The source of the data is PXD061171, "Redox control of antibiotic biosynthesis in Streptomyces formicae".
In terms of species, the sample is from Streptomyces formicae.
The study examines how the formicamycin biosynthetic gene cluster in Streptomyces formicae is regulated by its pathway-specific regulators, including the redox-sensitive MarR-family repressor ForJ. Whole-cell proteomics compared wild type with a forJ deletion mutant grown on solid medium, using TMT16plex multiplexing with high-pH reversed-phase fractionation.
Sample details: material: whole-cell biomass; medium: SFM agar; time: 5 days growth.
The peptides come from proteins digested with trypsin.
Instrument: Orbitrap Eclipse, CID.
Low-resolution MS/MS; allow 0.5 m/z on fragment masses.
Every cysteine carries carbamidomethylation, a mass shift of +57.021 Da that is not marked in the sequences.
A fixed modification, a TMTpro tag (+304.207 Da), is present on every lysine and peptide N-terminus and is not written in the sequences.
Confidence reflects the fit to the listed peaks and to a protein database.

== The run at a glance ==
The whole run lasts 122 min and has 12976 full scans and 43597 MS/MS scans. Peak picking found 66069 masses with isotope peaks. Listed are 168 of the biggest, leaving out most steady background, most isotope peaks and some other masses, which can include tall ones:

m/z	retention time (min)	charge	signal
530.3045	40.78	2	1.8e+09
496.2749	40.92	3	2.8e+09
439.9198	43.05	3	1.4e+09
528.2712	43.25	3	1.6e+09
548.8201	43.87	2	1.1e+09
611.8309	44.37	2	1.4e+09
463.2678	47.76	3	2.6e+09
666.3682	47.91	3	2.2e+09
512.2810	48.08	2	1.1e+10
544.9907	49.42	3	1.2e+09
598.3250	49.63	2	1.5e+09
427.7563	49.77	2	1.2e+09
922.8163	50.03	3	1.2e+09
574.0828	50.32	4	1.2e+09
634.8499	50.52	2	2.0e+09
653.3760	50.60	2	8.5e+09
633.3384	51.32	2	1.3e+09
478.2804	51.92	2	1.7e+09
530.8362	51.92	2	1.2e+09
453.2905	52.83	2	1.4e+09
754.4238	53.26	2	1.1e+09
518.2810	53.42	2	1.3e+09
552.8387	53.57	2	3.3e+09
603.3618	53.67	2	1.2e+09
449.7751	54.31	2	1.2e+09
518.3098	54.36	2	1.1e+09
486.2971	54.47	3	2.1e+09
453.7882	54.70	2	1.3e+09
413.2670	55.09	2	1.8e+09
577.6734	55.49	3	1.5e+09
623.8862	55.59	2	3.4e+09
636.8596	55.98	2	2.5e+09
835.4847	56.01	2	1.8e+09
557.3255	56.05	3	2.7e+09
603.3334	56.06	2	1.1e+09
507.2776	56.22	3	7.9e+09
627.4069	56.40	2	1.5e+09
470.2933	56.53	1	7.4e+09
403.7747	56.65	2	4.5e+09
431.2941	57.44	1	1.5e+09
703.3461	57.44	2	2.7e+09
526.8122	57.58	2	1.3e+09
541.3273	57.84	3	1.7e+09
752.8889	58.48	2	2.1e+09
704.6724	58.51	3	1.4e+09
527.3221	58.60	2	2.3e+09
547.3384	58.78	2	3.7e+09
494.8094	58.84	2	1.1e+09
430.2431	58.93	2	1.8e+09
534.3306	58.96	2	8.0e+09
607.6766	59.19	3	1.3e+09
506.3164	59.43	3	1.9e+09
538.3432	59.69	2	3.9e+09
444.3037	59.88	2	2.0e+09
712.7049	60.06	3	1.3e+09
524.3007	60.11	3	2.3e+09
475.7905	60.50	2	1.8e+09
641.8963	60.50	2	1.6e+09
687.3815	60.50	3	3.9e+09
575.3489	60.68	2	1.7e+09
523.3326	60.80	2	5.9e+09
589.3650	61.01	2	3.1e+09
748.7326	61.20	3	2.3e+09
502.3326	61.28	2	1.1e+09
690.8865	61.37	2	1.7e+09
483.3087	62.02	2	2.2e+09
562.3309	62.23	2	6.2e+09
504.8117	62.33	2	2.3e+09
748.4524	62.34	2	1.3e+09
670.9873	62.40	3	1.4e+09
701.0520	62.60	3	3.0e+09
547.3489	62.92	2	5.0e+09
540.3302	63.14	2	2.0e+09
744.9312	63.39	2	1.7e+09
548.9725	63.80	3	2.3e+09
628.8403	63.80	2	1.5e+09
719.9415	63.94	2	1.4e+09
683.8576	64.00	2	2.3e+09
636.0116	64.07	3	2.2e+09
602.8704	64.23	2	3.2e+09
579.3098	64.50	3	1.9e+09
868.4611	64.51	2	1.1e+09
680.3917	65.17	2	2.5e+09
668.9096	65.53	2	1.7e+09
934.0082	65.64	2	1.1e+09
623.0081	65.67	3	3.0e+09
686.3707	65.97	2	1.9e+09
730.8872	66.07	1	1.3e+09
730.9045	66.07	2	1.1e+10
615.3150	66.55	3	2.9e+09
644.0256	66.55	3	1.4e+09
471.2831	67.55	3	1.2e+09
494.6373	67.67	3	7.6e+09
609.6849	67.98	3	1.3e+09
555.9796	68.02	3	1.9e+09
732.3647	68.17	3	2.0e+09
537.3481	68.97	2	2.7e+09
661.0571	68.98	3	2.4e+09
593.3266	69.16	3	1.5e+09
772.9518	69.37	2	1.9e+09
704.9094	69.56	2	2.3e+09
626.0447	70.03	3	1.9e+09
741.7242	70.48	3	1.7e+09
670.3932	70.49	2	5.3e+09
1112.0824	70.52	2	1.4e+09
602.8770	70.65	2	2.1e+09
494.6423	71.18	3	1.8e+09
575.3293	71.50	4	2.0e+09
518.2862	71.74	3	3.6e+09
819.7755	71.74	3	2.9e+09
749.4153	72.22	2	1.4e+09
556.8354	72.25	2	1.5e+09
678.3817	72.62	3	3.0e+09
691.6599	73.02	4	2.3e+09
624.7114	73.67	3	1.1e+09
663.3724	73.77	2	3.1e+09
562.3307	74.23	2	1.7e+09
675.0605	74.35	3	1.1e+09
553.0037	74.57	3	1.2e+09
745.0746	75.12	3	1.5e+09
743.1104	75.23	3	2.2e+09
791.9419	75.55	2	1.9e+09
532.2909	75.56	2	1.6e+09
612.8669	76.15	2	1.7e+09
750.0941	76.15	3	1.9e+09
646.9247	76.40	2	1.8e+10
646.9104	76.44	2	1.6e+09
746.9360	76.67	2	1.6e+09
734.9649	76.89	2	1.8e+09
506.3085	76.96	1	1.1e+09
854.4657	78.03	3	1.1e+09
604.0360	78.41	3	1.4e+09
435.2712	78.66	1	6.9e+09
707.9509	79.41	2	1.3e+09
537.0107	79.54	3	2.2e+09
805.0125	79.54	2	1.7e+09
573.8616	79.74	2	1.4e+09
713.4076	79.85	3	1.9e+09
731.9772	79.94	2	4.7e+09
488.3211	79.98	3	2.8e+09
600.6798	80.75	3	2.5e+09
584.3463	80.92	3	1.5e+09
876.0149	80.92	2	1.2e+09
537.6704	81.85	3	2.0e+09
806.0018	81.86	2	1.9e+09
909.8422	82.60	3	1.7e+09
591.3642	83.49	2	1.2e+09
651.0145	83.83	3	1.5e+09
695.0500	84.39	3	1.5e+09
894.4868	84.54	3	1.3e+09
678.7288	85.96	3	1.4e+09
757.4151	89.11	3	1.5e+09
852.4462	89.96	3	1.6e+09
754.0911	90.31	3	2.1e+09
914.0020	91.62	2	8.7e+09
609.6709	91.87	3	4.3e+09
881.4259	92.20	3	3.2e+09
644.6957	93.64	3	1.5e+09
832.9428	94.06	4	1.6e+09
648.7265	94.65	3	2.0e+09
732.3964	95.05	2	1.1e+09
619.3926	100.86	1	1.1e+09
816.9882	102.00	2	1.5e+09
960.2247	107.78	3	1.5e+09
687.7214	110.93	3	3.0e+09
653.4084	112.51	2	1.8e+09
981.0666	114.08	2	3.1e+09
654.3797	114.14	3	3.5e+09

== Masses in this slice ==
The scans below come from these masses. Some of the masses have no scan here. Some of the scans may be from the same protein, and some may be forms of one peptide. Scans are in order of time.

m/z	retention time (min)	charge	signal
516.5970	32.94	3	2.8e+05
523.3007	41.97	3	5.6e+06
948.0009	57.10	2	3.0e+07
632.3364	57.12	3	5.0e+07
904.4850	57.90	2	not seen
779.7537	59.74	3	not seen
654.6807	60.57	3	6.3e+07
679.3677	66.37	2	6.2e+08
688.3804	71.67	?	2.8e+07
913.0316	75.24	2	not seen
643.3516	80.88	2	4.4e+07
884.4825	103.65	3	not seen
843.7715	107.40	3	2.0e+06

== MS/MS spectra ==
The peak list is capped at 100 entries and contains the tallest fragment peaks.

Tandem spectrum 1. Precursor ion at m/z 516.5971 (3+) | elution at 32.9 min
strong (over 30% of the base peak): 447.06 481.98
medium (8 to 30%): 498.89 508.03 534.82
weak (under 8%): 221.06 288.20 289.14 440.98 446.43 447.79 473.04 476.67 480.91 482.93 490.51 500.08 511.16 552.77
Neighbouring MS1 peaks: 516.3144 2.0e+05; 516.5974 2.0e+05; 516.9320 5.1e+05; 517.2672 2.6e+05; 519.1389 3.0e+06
Fragment annotation: nothing assigned
Likeliest peptide: no reliable match

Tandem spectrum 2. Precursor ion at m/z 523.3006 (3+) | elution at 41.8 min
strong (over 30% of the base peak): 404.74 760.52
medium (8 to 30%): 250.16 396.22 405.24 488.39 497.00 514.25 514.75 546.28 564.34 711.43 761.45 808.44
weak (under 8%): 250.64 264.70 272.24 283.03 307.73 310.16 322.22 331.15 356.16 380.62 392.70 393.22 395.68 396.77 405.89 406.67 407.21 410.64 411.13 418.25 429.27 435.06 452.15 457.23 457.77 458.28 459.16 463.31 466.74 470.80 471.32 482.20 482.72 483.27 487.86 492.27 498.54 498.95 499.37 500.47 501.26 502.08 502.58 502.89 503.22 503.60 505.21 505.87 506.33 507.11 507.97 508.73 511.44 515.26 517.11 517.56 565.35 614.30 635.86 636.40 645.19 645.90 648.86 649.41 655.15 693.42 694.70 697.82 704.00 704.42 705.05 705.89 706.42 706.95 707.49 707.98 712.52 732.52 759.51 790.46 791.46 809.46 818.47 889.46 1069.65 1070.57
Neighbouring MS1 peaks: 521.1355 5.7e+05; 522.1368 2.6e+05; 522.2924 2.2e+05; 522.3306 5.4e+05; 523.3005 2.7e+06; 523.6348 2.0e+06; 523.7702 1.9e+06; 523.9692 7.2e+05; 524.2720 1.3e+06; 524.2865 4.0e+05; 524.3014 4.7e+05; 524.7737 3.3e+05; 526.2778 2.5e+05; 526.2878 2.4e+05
Fragment annotation: 272.24 y2, 499.37 y4, 250.16 y4++, 614.30 y5, 711.43 y6, 808.44 y7, 404.74 y7++, 564.34 b3, 760.52 b5, 429.27 b6++, 1069.65 b8, 546.28 b3-H2O, 396.22 y7-NH3++ or y7-H2O++, 500.47 y4 isotope, 565.35 b3 isotope, 712.52 y6 isotope, 761.45 b5 isotope, 809.46 y7 isotope, 1070.57 b8 isotope
Likeliest peptide: GTTPVPPDARPR
How sure: near certain, 99%
Source protein: Guanylate kinase (gmk, A0A291Q3D7)

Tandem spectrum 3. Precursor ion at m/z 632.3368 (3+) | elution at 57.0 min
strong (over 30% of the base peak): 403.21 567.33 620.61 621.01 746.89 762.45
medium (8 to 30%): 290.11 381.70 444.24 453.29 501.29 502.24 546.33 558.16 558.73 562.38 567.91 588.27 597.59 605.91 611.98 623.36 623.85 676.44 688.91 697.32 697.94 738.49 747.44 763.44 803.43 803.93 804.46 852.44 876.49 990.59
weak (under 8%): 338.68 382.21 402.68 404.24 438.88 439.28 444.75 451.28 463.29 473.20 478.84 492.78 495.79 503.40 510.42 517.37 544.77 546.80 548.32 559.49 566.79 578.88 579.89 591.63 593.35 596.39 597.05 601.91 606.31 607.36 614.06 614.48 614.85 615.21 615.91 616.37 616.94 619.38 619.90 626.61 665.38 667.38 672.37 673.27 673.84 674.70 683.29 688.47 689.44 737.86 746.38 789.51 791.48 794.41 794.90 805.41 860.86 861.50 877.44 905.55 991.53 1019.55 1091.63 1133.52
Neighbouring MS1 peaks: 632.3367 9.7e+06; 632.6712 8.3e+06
Fragment annotation: 290.11 y2, 403.21 y3, 502.24 y4, 665.38 y5, 762.45 y6, 381.70 y6++, 876.49 y7, 438.88 y7++, 990.59 y8, 495.79 y8++, 1091.63 y9, 546.33 y9++, 667.38 y12++, 463.29 b2, 562.38 b3, 619.38 b4, 676.44 b5, 905.55 b7, 453.29 b7++, 1019.55 b8, 1133.52 b9, 567.33 b9++, 697.32 b11++, 746.89 b12++, 803.43 b13++, 444.24 b7-H2O++, 501.29 b8-H2O++, 404.24 y3 isotope, 503.40 y4 isotope, 763.44 y6 isotope, 877.44 y7 isotope, 991.53 y8 isotope
Likeliest peptide: SAVGGQTNNPYVLDR
How sure: near certain, 99%
Source protein: N-carbamoylputrescine amidase (KY5_6137c, A0A291QI86)

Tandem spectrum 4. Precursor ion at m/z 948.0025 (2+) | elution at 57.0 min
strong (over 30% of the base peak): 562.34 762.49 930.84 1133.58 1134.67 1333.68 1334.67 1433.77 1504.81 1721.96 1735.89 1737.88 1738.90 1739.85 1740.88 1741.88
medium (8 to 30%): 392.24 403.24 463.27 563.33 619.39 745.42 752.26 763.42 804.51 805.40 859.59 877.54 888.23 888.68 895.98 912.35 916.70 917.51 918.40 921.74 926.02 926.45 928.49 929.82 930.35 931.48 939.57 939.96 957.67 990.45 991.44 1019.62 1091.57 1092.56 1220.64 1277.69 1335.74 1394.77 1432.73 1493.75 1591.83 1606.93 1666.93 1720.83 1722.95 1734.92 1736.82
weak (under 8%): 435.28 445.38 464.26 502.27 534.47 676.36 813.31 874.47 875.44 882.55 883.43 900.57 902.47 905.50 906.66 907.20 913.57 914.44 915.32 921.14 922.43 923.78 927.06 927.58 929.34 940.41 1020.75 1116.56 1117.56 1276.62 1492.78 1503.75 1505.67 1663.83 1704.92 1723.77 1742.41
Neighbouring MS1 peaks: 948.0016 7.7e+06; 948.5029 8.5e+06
The same neutral mass as scan 3, at another charge and at about the same time. Shared peaks include scan 3's b7, b8, b9, y3, y4, y6, y8 and y9.
Fragment annotation: 403.24 y3, 502.27 y4, 762.49 y6, 990.45 y8, 1091.57 y9, 1276.62 y11, 1333.68 y12, 1432.73 y13, 1503.75 y14, 392.24 b1, 463.27 b2, 562.34 b3, 619.39 b4, 676.36 b5, 804.51 b6, 905.50 b7, 1019.62 b8, 1133.58 b9, 1492.78 b12, 1720.83 b14, 745.42 y6-NH3, 445.38 b2-H2O, 1116.56 b9-NH3, 435.28 a2, 534.47 a3, 877.54 a7, 464.26 b2 isotope, 563.33 b3 isotope, 1020.75 b8 isotope, 1117.56 b9-NH3 isotope
Likeliest peptide: SAVGGQTNNPYVLDR
How sure: near certain, 99%
Source protein: N-carbamoylputrescine amidase (KY5_6137c, A0A291QI86)

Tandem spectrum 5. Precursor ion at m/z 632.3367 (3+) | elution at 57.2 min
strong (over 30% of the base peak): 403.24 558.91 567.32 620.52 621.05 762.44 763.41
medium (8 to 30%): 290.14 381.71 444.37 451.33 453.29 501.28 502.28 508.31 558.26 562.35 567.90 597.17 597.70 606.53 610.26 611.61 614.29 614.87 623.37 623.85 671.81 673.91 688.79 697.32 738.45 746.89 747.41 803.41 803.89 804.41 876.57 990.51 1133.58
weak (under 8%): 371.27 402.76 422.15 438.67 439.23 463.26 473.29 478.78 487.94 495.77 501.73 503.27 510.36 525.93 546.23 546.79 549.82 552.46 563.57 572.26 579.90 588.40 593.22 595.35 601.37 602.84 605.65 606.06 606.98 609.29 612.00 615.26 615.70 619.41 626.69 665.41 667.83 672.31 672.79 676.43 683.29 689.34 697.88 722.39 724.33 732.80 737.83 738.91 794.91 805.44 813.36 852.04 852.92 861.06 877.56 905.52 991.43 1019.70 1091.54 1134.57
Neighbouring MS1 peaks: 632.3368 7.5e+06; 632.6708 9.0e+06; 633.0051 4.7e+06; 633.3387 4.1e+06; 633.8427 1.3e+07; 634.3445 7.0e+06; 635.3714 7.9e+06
The same precursor as scan 3 and at about the same time. Shared peaks include scan 3's y4, y5, y6, y6++, y7, y8, y8++ and y9.
Fragment annotation: 290.14 y2, 403.24 y3, 502.28 y4, 665.41 y5, 762.44 y6, 381.71 y6++, 876.57 y7, 990.51 y8, 495.77 y8++, 1091.54 y9, 610.26 y10++, 463.26 b2, 562.35 b3, 619.41 b4, 676.43 b5, 804.41 b6, 905.52 b7, 453.29 b7++, 1019.70 b8, 1133.58 b9, 567.32 b9++, 697.32 b11++, 746.89 b12++, 803.41 b13++, 444.37 b7-H2O++, 501.28 b8-H2O++, 558.26 b9-H2O++, 503.27 y4 isotope, 763.41 y6 isotope, 805.44 b6 isotope, 877.56 y7 isotope, 991.43 y8 isotope, 1134.57 b9 isotope
Likeliest peptide: SAVGGQTNNPYVLDR
How sure: near certain, 99%
Source protein: N-carbamoylputrescine amidase (KY5_6137c, A0A291QI86)

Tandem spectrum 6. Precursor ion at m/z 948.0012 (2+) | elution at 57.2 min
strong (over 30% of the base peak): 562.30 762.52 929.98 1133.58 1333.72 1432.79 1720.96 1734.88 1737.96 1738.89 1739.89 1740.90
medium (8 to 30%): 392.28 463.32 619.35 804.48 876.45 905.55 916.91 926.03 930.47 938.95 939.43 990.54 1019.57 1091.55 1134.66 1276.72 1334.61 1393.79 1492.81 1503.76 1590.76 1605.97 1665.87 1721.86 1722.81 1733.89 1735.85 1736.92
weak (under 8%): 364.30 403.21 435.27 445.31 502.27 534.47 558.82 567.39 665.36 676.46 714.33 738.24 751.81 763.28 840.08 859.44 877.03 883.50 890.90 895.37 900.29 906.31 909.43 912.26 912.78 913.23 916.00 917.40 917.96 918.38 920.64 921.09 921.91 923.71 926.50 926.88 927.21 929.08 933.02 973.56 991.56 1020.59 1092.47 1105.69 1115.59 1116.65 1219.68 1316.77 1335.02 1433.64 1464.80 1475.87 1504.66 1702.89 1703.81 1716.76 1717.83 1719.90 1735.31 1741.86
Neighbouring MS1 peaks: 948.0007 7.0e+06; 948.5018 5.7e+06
Same neutral mass as scan 5, at another charge and at about the same time. Recurring here: scan 5's b9, y3, y4, y5, y6, y7, y8 and y9.
Fragment annotation: 403.21 y3, 502.27 y4, 665.36 y5, 762.52 y6, 876.45 y7, 990.54 y8, 1091.55 y9, 1219.68 y10, 1276.72 y11, 1333.72 y12, 1432.79 y13, 1503.76 y14, 392.28 b1, 463.32 b2, 562.30 b3, 619.35 b4, 676.46 b5, 804.48 b6, 905.55 b7, 1019.57 b8, 1133.58 b9, 1393.79 b11, 1492.81 b12, 1605.97 b13, 1720.96 b14, 859.44 y7-NH3, 973.56 y8-NH3, 445.31 b2-H2O, 1115.59 b9-H2O, 1116.65 b9-NH3, 1475.87 b12-NH3, 1702.89 b14-H2O, 1703.81 b14-NH3, 364.30 a1, 435.27 a2, 534.47 a3, 1464.80 a12, 938.95 parent-H2O++, 1020.59 b8 isotope, 1092.47 y9 isotope, 1134.66 b9 isotope, 1334.61 y12 isotope, 1433.64 y13 isotope, 1504.66 y14 isotope, 1721.86 b14 isotope
Likeliest peptide: SAVGGQTNNPYVLDR
How sure: near certain, 99%
Source protein: N-carbamoylputrescine amidase (KY5_6137c, A0A291QI86)

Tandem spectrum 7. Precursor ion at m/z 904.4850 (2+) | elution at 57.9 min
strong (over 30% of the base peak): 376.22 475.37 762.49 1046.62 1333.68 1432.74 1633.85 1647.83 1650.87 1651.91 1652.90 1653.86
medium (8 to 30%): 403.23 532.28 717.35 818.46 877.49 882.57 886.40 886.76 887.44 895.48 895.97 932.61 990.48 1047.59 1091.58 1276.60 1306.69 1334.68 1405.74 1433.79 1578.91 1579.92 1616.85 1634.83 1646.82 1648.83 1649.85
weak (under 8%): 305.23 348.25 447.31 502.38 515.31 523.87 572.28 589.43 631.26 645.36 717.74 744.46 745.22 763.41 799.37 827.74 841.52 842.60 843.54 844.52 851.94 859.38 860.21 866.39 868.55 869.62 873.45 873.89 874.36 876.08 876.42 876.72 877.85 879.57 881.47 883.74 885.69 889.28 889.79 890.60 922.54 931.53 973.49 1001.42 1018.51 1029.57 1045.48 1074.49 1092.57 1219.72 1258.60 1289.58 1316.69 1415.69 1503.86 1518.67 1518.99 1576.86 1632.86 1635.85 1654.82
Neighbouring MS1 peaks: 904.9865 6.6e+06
Against scan 6, this peptide measures about 87.03 Da lighter. Recurring here: scan 6's y6, y7, y8, y9, y10, y11, y12 and y13. Moved by the same mass: scan 6's b2 to 376.22 (b1 here), b3 to 475.37 (b2 here), b4 to 532.28 (b3 here), b5 to 589.43 (b4 here), b6 to 717.35 (b5 here).
Fragment annotation: 403.23 y3, 502.38 y4, 762.49 y6, 876.42 y7, 990.48 y8, 1091.58 y9, 1219.72 y10, 1276.60 y11, 1333.68 y12, 1432.74 y13, 376.22 b1, 475.37 b2, 532.28 b3, 589.43 b4, 717.35 b5, 818.46 b6, 932.61 b7, 1046.62 b8, 1306.69 b10, 1405.74 b11, 1518.99 b12, 1633.85 b13, 744.46 y6-H2O, 859.38 y7-NH3, 973.49 y8-NH3, 1074.49 y9-NH3, 1258.60 y11-H2O, 1316.69 y12-NH3, 1415.69 y13-NH3, 1029.57 b8-NH3, 1289.58 b10-NH3, 1616.85 b13-NH3, 348.25 a1, 447.31 a2, 895.48 parent-H2O++, 763.41 y6 isotope, 1047.59 b8 isotope, 1092.57 y9 isotope, 1334.68 y12 isotope, 1433.79 y13 isotope, 1634.83 b13 isotope
Likeliest peptide: AVGGQTNNPYVLDR
How sure: near certain, 99%
Source protein: N-carbamoylputrescine amidase (KY5_6137c, A0A291QI86)

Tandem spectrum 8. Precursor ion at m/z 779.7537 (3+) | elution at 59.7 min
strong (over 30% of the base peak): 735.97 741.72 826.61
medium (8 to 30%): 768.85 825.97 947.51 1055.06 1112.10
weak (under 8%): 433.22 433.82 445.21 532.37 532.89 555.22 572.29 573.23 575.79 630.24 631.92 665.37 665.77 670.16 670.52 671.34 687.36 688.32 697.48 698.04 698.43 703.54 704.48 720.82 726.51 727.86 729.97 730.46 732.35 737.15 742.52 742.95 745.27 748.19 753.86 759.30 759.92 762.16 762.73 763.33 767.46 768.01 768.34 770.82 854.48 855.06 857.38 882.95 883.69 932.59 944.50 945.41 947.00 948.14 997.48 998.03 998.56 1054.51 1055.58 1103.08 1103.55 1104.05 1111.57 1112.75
Fragment annotation: 687.36 y7, 825.97 b11++, 854.48 b12++, 947.51 b14++, 1055.06 b16++, 1111.57 b17++, 768.34 y8-H2O, 688.32 y7 isotope
Likeliest peptide: GAKPTSGWSAVGGQTNNP
How sure: near certain, 99%
Source protein: N-carbamoylputrescine amidase (KY5_6137c, A0A291QI86)

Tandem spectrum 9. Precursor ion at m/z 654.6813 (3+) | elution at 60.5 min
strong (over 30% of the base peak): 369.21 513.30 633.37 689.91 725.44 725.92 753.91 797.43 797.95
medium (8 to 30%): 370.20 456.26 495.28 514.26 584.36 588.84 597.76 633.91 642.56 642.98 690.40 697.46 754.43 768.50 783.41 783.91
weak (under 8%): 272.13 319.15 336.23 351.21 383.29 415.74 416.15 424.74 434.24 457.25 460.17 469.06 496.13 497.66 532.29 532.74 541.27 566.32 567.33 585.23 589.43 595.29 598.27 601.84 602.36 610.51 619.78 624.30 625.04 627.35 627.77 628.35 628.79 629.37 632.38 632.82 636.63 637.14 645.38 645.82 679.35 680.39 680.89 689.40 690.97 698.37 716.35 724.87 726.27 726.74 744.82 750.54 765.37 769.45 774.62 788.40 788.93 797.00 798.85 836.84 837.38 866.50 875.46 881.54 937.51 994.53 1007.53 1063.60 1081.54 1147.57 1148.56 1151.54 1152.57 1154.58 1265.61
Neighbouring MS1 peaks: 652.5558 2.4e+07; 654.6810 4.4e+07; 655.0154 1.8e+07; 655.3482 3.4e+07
Fragment annotation: 369.21 y3, 456.26 y4, 513.30 y5, 584.36 y6, 697.46 y7, 768.50 y8, 881.54 y9, 765.37 b4, 866.50 b5, 937.51 b6, 994.53 b7, 1081.54 b8, 541.27 b8++, 597.76 b9++, 1265.61 b10, 633.37 b10++, 689.91 b11++, 725.44 b12++, 753.91 b13++, 797.43 b14++, 351.21 y3-H2O, 495.28 y5-H2O, 566.32 y6-H2O, 588.84 b9-H2O++, 370.20 y3 isotope, 457.25 y4 isotope, 496.13 y5-H2O isotope, 514.26 y5 isotope, 585.23 y6 isotope, 769.45 y8 isotope
Likeliest peptide: DM(ox)PTTAGSLALAGSPPR
How sure: near certain, 99%
Source protein: N-carbamoylputrescine amidase (KY5_6137c, A0A291QI86)

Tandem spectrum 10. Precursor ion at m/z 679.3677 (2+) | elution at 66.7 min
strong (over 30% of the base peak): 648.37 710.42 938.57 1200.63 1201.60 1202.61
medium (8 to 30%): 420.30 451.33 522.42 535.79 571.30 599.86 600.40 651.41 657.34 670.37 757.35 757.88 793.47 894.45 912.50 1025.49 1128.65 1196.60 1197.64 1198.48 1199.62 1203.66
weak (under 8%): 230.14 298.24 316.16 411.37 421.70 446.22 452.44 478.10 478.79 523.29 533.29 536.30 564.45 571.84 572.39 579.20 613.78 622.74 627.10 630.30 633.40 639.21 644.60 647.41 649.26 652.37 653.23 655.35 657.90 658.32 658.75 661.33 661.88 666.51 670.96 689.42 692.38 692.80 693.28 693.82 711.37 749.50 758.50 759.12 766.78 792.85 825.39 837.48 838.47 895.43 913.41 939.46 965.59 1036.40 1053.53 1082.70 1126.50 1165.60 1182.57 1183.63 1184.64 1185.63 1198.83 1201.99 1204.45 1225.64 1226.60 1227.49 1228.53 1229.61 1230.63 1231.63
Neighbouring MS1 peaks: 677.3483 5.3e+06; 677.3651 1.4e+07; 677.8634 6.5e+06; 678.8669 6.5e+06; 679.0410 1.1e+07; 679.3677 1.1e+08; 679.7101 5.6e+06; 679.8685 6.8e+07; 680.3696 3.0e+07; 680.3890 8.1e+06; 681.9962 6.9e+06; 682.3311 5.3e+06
Fragment annotation: 710.42 y6, 825.39 y7, 938.57 y8, 420.30 b1, 533.29 b2, 648.37 b3, 749.50 b4, 912.50 b5, 1025.49 b6, 1082.70 b7, 1183.63 b8, 316.16 y3-NH3, 894.45 b5-H2O, 1165.60 b8-H2O, 670.37 parent-H2O++, 649.26 b3 isotope, 711.37 y6 isotope, 895.43 b5-H2O isotope, 913.41 b5 isotope, 939.46 y8 isotope, 1184.64 b8 isotope
Likeliest peptide: DIDTYLGTR
How sure: near certain, 99%
Source protein: N-carbamoylputrescine amidase (KY5_6137c, A0A291QI86)

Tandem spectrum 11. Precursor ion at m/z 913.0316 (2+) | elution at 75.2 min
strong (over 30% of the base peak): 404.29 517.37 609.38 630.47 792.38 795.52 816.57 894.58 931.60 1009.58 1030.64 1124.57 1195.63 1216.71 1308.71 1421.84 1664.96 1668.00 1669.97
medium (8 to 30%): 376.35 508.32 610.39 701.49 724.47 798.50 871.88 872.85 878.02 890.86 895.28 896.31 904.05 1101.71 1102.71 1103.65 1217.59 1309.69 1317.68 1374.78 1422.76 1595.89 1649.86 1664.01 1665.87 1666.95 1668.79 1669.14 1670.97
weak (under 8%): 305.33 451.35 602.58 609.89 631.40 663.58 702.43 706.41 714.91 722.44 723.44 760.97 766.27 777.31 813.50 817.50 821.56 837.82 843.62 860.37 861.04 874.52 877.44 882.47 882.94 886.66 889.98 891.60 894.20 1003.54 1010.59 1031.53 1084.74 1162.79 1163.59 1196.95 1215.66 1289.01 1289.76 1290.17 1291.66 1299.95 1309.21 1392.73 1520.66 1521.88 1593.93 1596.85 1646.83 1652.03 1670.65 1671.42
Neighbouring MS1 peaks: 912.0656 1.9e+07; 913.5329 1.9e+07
Fragment annotation: 451.35 y1, 508.32 y2, 609.38 y3, 724.47 y4, 795.52 y5, 894.58 y6, 1009.58 y7, 1124.57 y8, 1195.63 y9, 1308.71 y10, 1421.84 y11, 404.29 b1, 517.37 b2, 630.47 b3, 701.49 b4, 816.57 b5, 931.60 b6, 1030.64 b7, 1101.71 b8, 1216.71 b9, 1317.68 b10, 1374.78 b11, 706.41 y4-H2O, 877.44 y6-NH3, 1291.66 y10-NH3, 798.50 b5-H2O, 376.35 a1, 602.58 a3, 1289.76 a10, 904.05 parent-H2O++, 631.40 b3 isotope, 702.43 b4 isotope, 817.50 b5 isotope, 1010.59 y7 isotope, 1031.53 b7 isotope, 1102.71 b8 isotope, 1217.59 b9 isotope, 1422.76 y11 isotope
Likeliest peptide: VLIADDVADTGK
How sure: near certain, 99%
Source protein: Xanthine-guanine phosphoribosyltransferase (KY5_4219, A0A291QCL4)

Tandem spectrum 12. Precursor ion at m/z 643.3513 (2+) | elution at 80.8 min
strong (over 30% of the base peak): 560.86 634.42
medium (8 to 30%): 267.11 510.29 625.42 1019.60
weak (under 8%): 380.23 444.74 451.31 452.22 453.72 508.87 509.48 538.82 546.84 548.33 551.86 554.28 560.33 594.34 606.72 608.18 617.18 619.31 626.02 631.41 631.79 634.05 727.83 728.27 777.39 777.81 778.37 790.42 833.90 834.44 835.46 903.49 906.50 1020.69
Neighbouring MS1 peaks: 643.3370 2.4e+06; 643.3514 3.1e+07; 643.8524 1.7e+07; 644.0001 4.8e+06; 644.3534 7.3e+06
Fragment annotation: 267.11 y2, 380.23 y3, 451.31 y4, 906.50 b6, 1019.60 b7, 634.42 parent-H2O++, 1020.69 b7 isotope
Likeliest peptide: NVTDTALTF
How sure: near certain, 99%
Source protein: N-carbamoylputrescine amidase (KY5_6137c, A0A291QI86)

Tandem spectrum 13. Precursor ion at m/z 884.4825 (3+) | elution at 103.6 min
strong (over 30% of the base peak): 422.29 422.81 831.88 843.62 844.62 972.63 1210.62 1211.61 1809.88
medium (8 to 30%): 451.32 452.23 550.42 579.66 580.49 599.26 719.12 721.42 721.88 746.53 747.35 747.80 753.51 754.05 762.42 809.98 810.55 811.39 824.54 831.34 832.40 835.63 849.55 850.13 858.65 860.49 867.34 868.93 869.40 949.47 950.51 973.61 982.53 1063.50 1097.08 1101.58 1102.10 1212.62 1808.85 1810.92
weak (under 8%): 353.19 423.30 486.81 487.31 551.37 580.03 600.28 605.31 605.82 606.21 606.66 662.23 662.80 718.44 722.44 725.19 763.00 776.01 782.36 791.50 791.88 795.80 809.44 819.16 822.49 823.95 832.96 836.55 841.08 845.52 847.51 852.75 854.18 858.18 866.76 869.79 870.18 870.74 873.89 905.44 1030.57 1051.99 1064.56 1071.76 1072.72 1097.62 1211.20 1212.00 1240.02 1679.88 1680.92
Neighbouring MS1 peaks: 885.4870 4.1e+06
Fragment annotation: 451.32 y1, 550.42 y2, 746.53 y4, 843.62 y5, 422.29 y5++, 972.63 y6, 486.81 y6++, 1071.76 y7, 580.03 y8++, 721.88 y10++, 949.47 b5, 1063.50 b6, 1210.62 b7, 747.80 b9++, 1679.88 b11, 1808.85 b12, 831.34 b11-H2O++, 551.37 y2 isotope, 844.62 y5 isotope, 950.51 b5 isotope, 973.61 y6 isotope, 1064.56 b6 isotope, 1680.92 b11 isotope
Likeliest peptide: TDEWINFPWSVEPPVVK
How sure: near certain, 99%
Source protein: Xanthine-guanine phosphoribosyltransferase (KY5_4219, A0A291QCL4)

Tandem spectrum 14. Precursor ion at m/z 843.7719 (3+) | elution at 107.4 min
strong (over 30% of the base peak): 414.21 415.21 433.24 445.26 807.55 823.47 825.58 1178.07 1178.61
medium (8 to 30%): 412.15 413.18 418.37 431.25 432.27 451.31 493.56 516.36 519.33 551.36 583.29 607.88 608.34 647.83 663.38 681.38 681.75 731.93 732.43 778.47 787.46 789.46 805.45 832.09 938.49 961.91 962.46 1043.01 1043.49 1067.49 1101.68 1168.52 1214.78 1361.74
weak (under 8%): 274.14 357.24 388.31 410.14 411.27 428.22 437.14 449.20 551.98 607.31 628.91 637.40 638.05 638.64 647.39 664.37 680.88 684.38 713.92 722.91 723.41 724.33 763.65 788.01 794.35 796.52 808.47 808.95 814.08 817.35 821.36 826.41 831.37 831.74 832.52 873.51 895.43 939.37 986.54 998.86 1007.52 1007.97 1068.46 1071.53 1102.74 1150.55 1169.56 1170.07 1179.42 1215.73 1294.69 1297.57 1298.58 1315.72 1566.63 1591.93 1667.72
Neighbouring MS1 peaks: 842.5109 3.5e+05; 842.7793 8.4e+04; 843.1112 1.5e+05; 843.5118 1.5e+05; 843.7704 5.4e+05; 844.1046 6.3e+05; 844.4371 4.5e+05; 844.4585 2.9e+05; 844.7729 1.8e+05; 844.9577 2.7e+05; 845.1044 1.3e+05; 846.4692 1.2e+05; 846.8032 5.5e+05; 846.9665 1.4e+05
Fragment annotation: 274.14 y2, 388.31 y3, 445.26 y4, 516.36 y5, 663.38 y6, 823.47 y7, 412.15 y7++, 938.49 y8, 1067.49 y9, 1168.52 y10, 1315.72 y11, 418.37 b1, 519.33 b2, 873.51 b6, 986.54 b7, 1101.68 b8, 551.36 b8++, 1214.78 b9, 607.88 b9++, 1361.74 b10, 681.38 b10++, 731.93 b11++, 1591.93 b12, 796.52 b12++, 1007.52 b15++, 1043.49 b16++, 1071.53 b17++, 1178.07 b19++, 428.22 y4-NH3, 805.45 y7-H2O, 1150.55 y10-H2O, 1297.57 y11-H2O, 722.91 b11-H2O++, 787.46 b12-H2O++, 939.37 y8 isotope, 1068.46 y9 isotope, 1102.74 b8 isotope, 1169.56 y10 isotope, 1215.73 b9 isotope
Likeliest peptide: ITPGTVLDLFTEDCFAGNVR
How sure: near certain, 99%
Source protein: Amidase (KY5_0557, A0A291Q255)

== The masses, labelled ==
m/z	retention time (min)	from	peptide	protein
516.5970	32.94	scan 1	unknown	-
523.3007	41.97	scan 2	GTTPVPPDARPR	gmk
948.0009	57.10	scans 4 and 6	SAVGGQTNNPYVLDR	N-carbamoylputrescine amidase (A0A291QI86)
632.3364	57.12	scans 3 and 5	SAVGGQTNNPYVLDR	N-carbamoylputrescine amidase (A0A291QI86)
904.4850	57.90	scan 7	AVGGQTNNPYVLDR	N-carbamoylputrescine amidase (A0A291QI86)
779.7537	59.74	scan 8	GAKPTSGWSAVGGQTNNP	N-carbamoylputrescine amidase (A0A291QI86)
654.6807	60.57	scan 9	DM(ox)PTTAGSLALAGSPPR	N-carbamoylputrescine amidase (A0A291QI86)
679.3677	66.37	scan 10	DIDTYLGTR	N-carbamoylputrescine amidase (A0A291QI86)
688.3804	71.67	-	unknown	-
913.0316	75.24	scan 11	VLIADDVADTGK	Xanthine-guanine phosphoribosyltransferase (A0A291QCL4)
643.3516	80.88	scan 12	NVTDTALTF	N-carbamoylputrescine amidase (A0A291QI86)
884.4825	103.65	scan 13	TDEWINFPWSVEPPVVK	Xanthine-guanine phosphoribosyltransferase (A0A291QCL4)
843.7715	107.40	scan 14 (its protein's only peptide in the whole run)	ITPGTVLDLFTEDCFAGNVR	Amidase (A0A291Q255) (rests on one peptide)

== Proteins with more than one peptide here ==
- Scans 3, 4, 5, 6, 7, 8, 9, 10 and 12: 6 peptides of N-carbamoylputrescine amidase (KY5_6137c, A0A291QI86). These scans cover residues 71-87, 117-139, 209-217 and 297-305 of its 464 residues.
- Scans 11 and 13: 2 peptides of Xanthine-guanine phosphoribosyltransferase (KY5_4219, A0A291QCL4). These scans cover residues 92-103 and 141-157 of its 165 residues.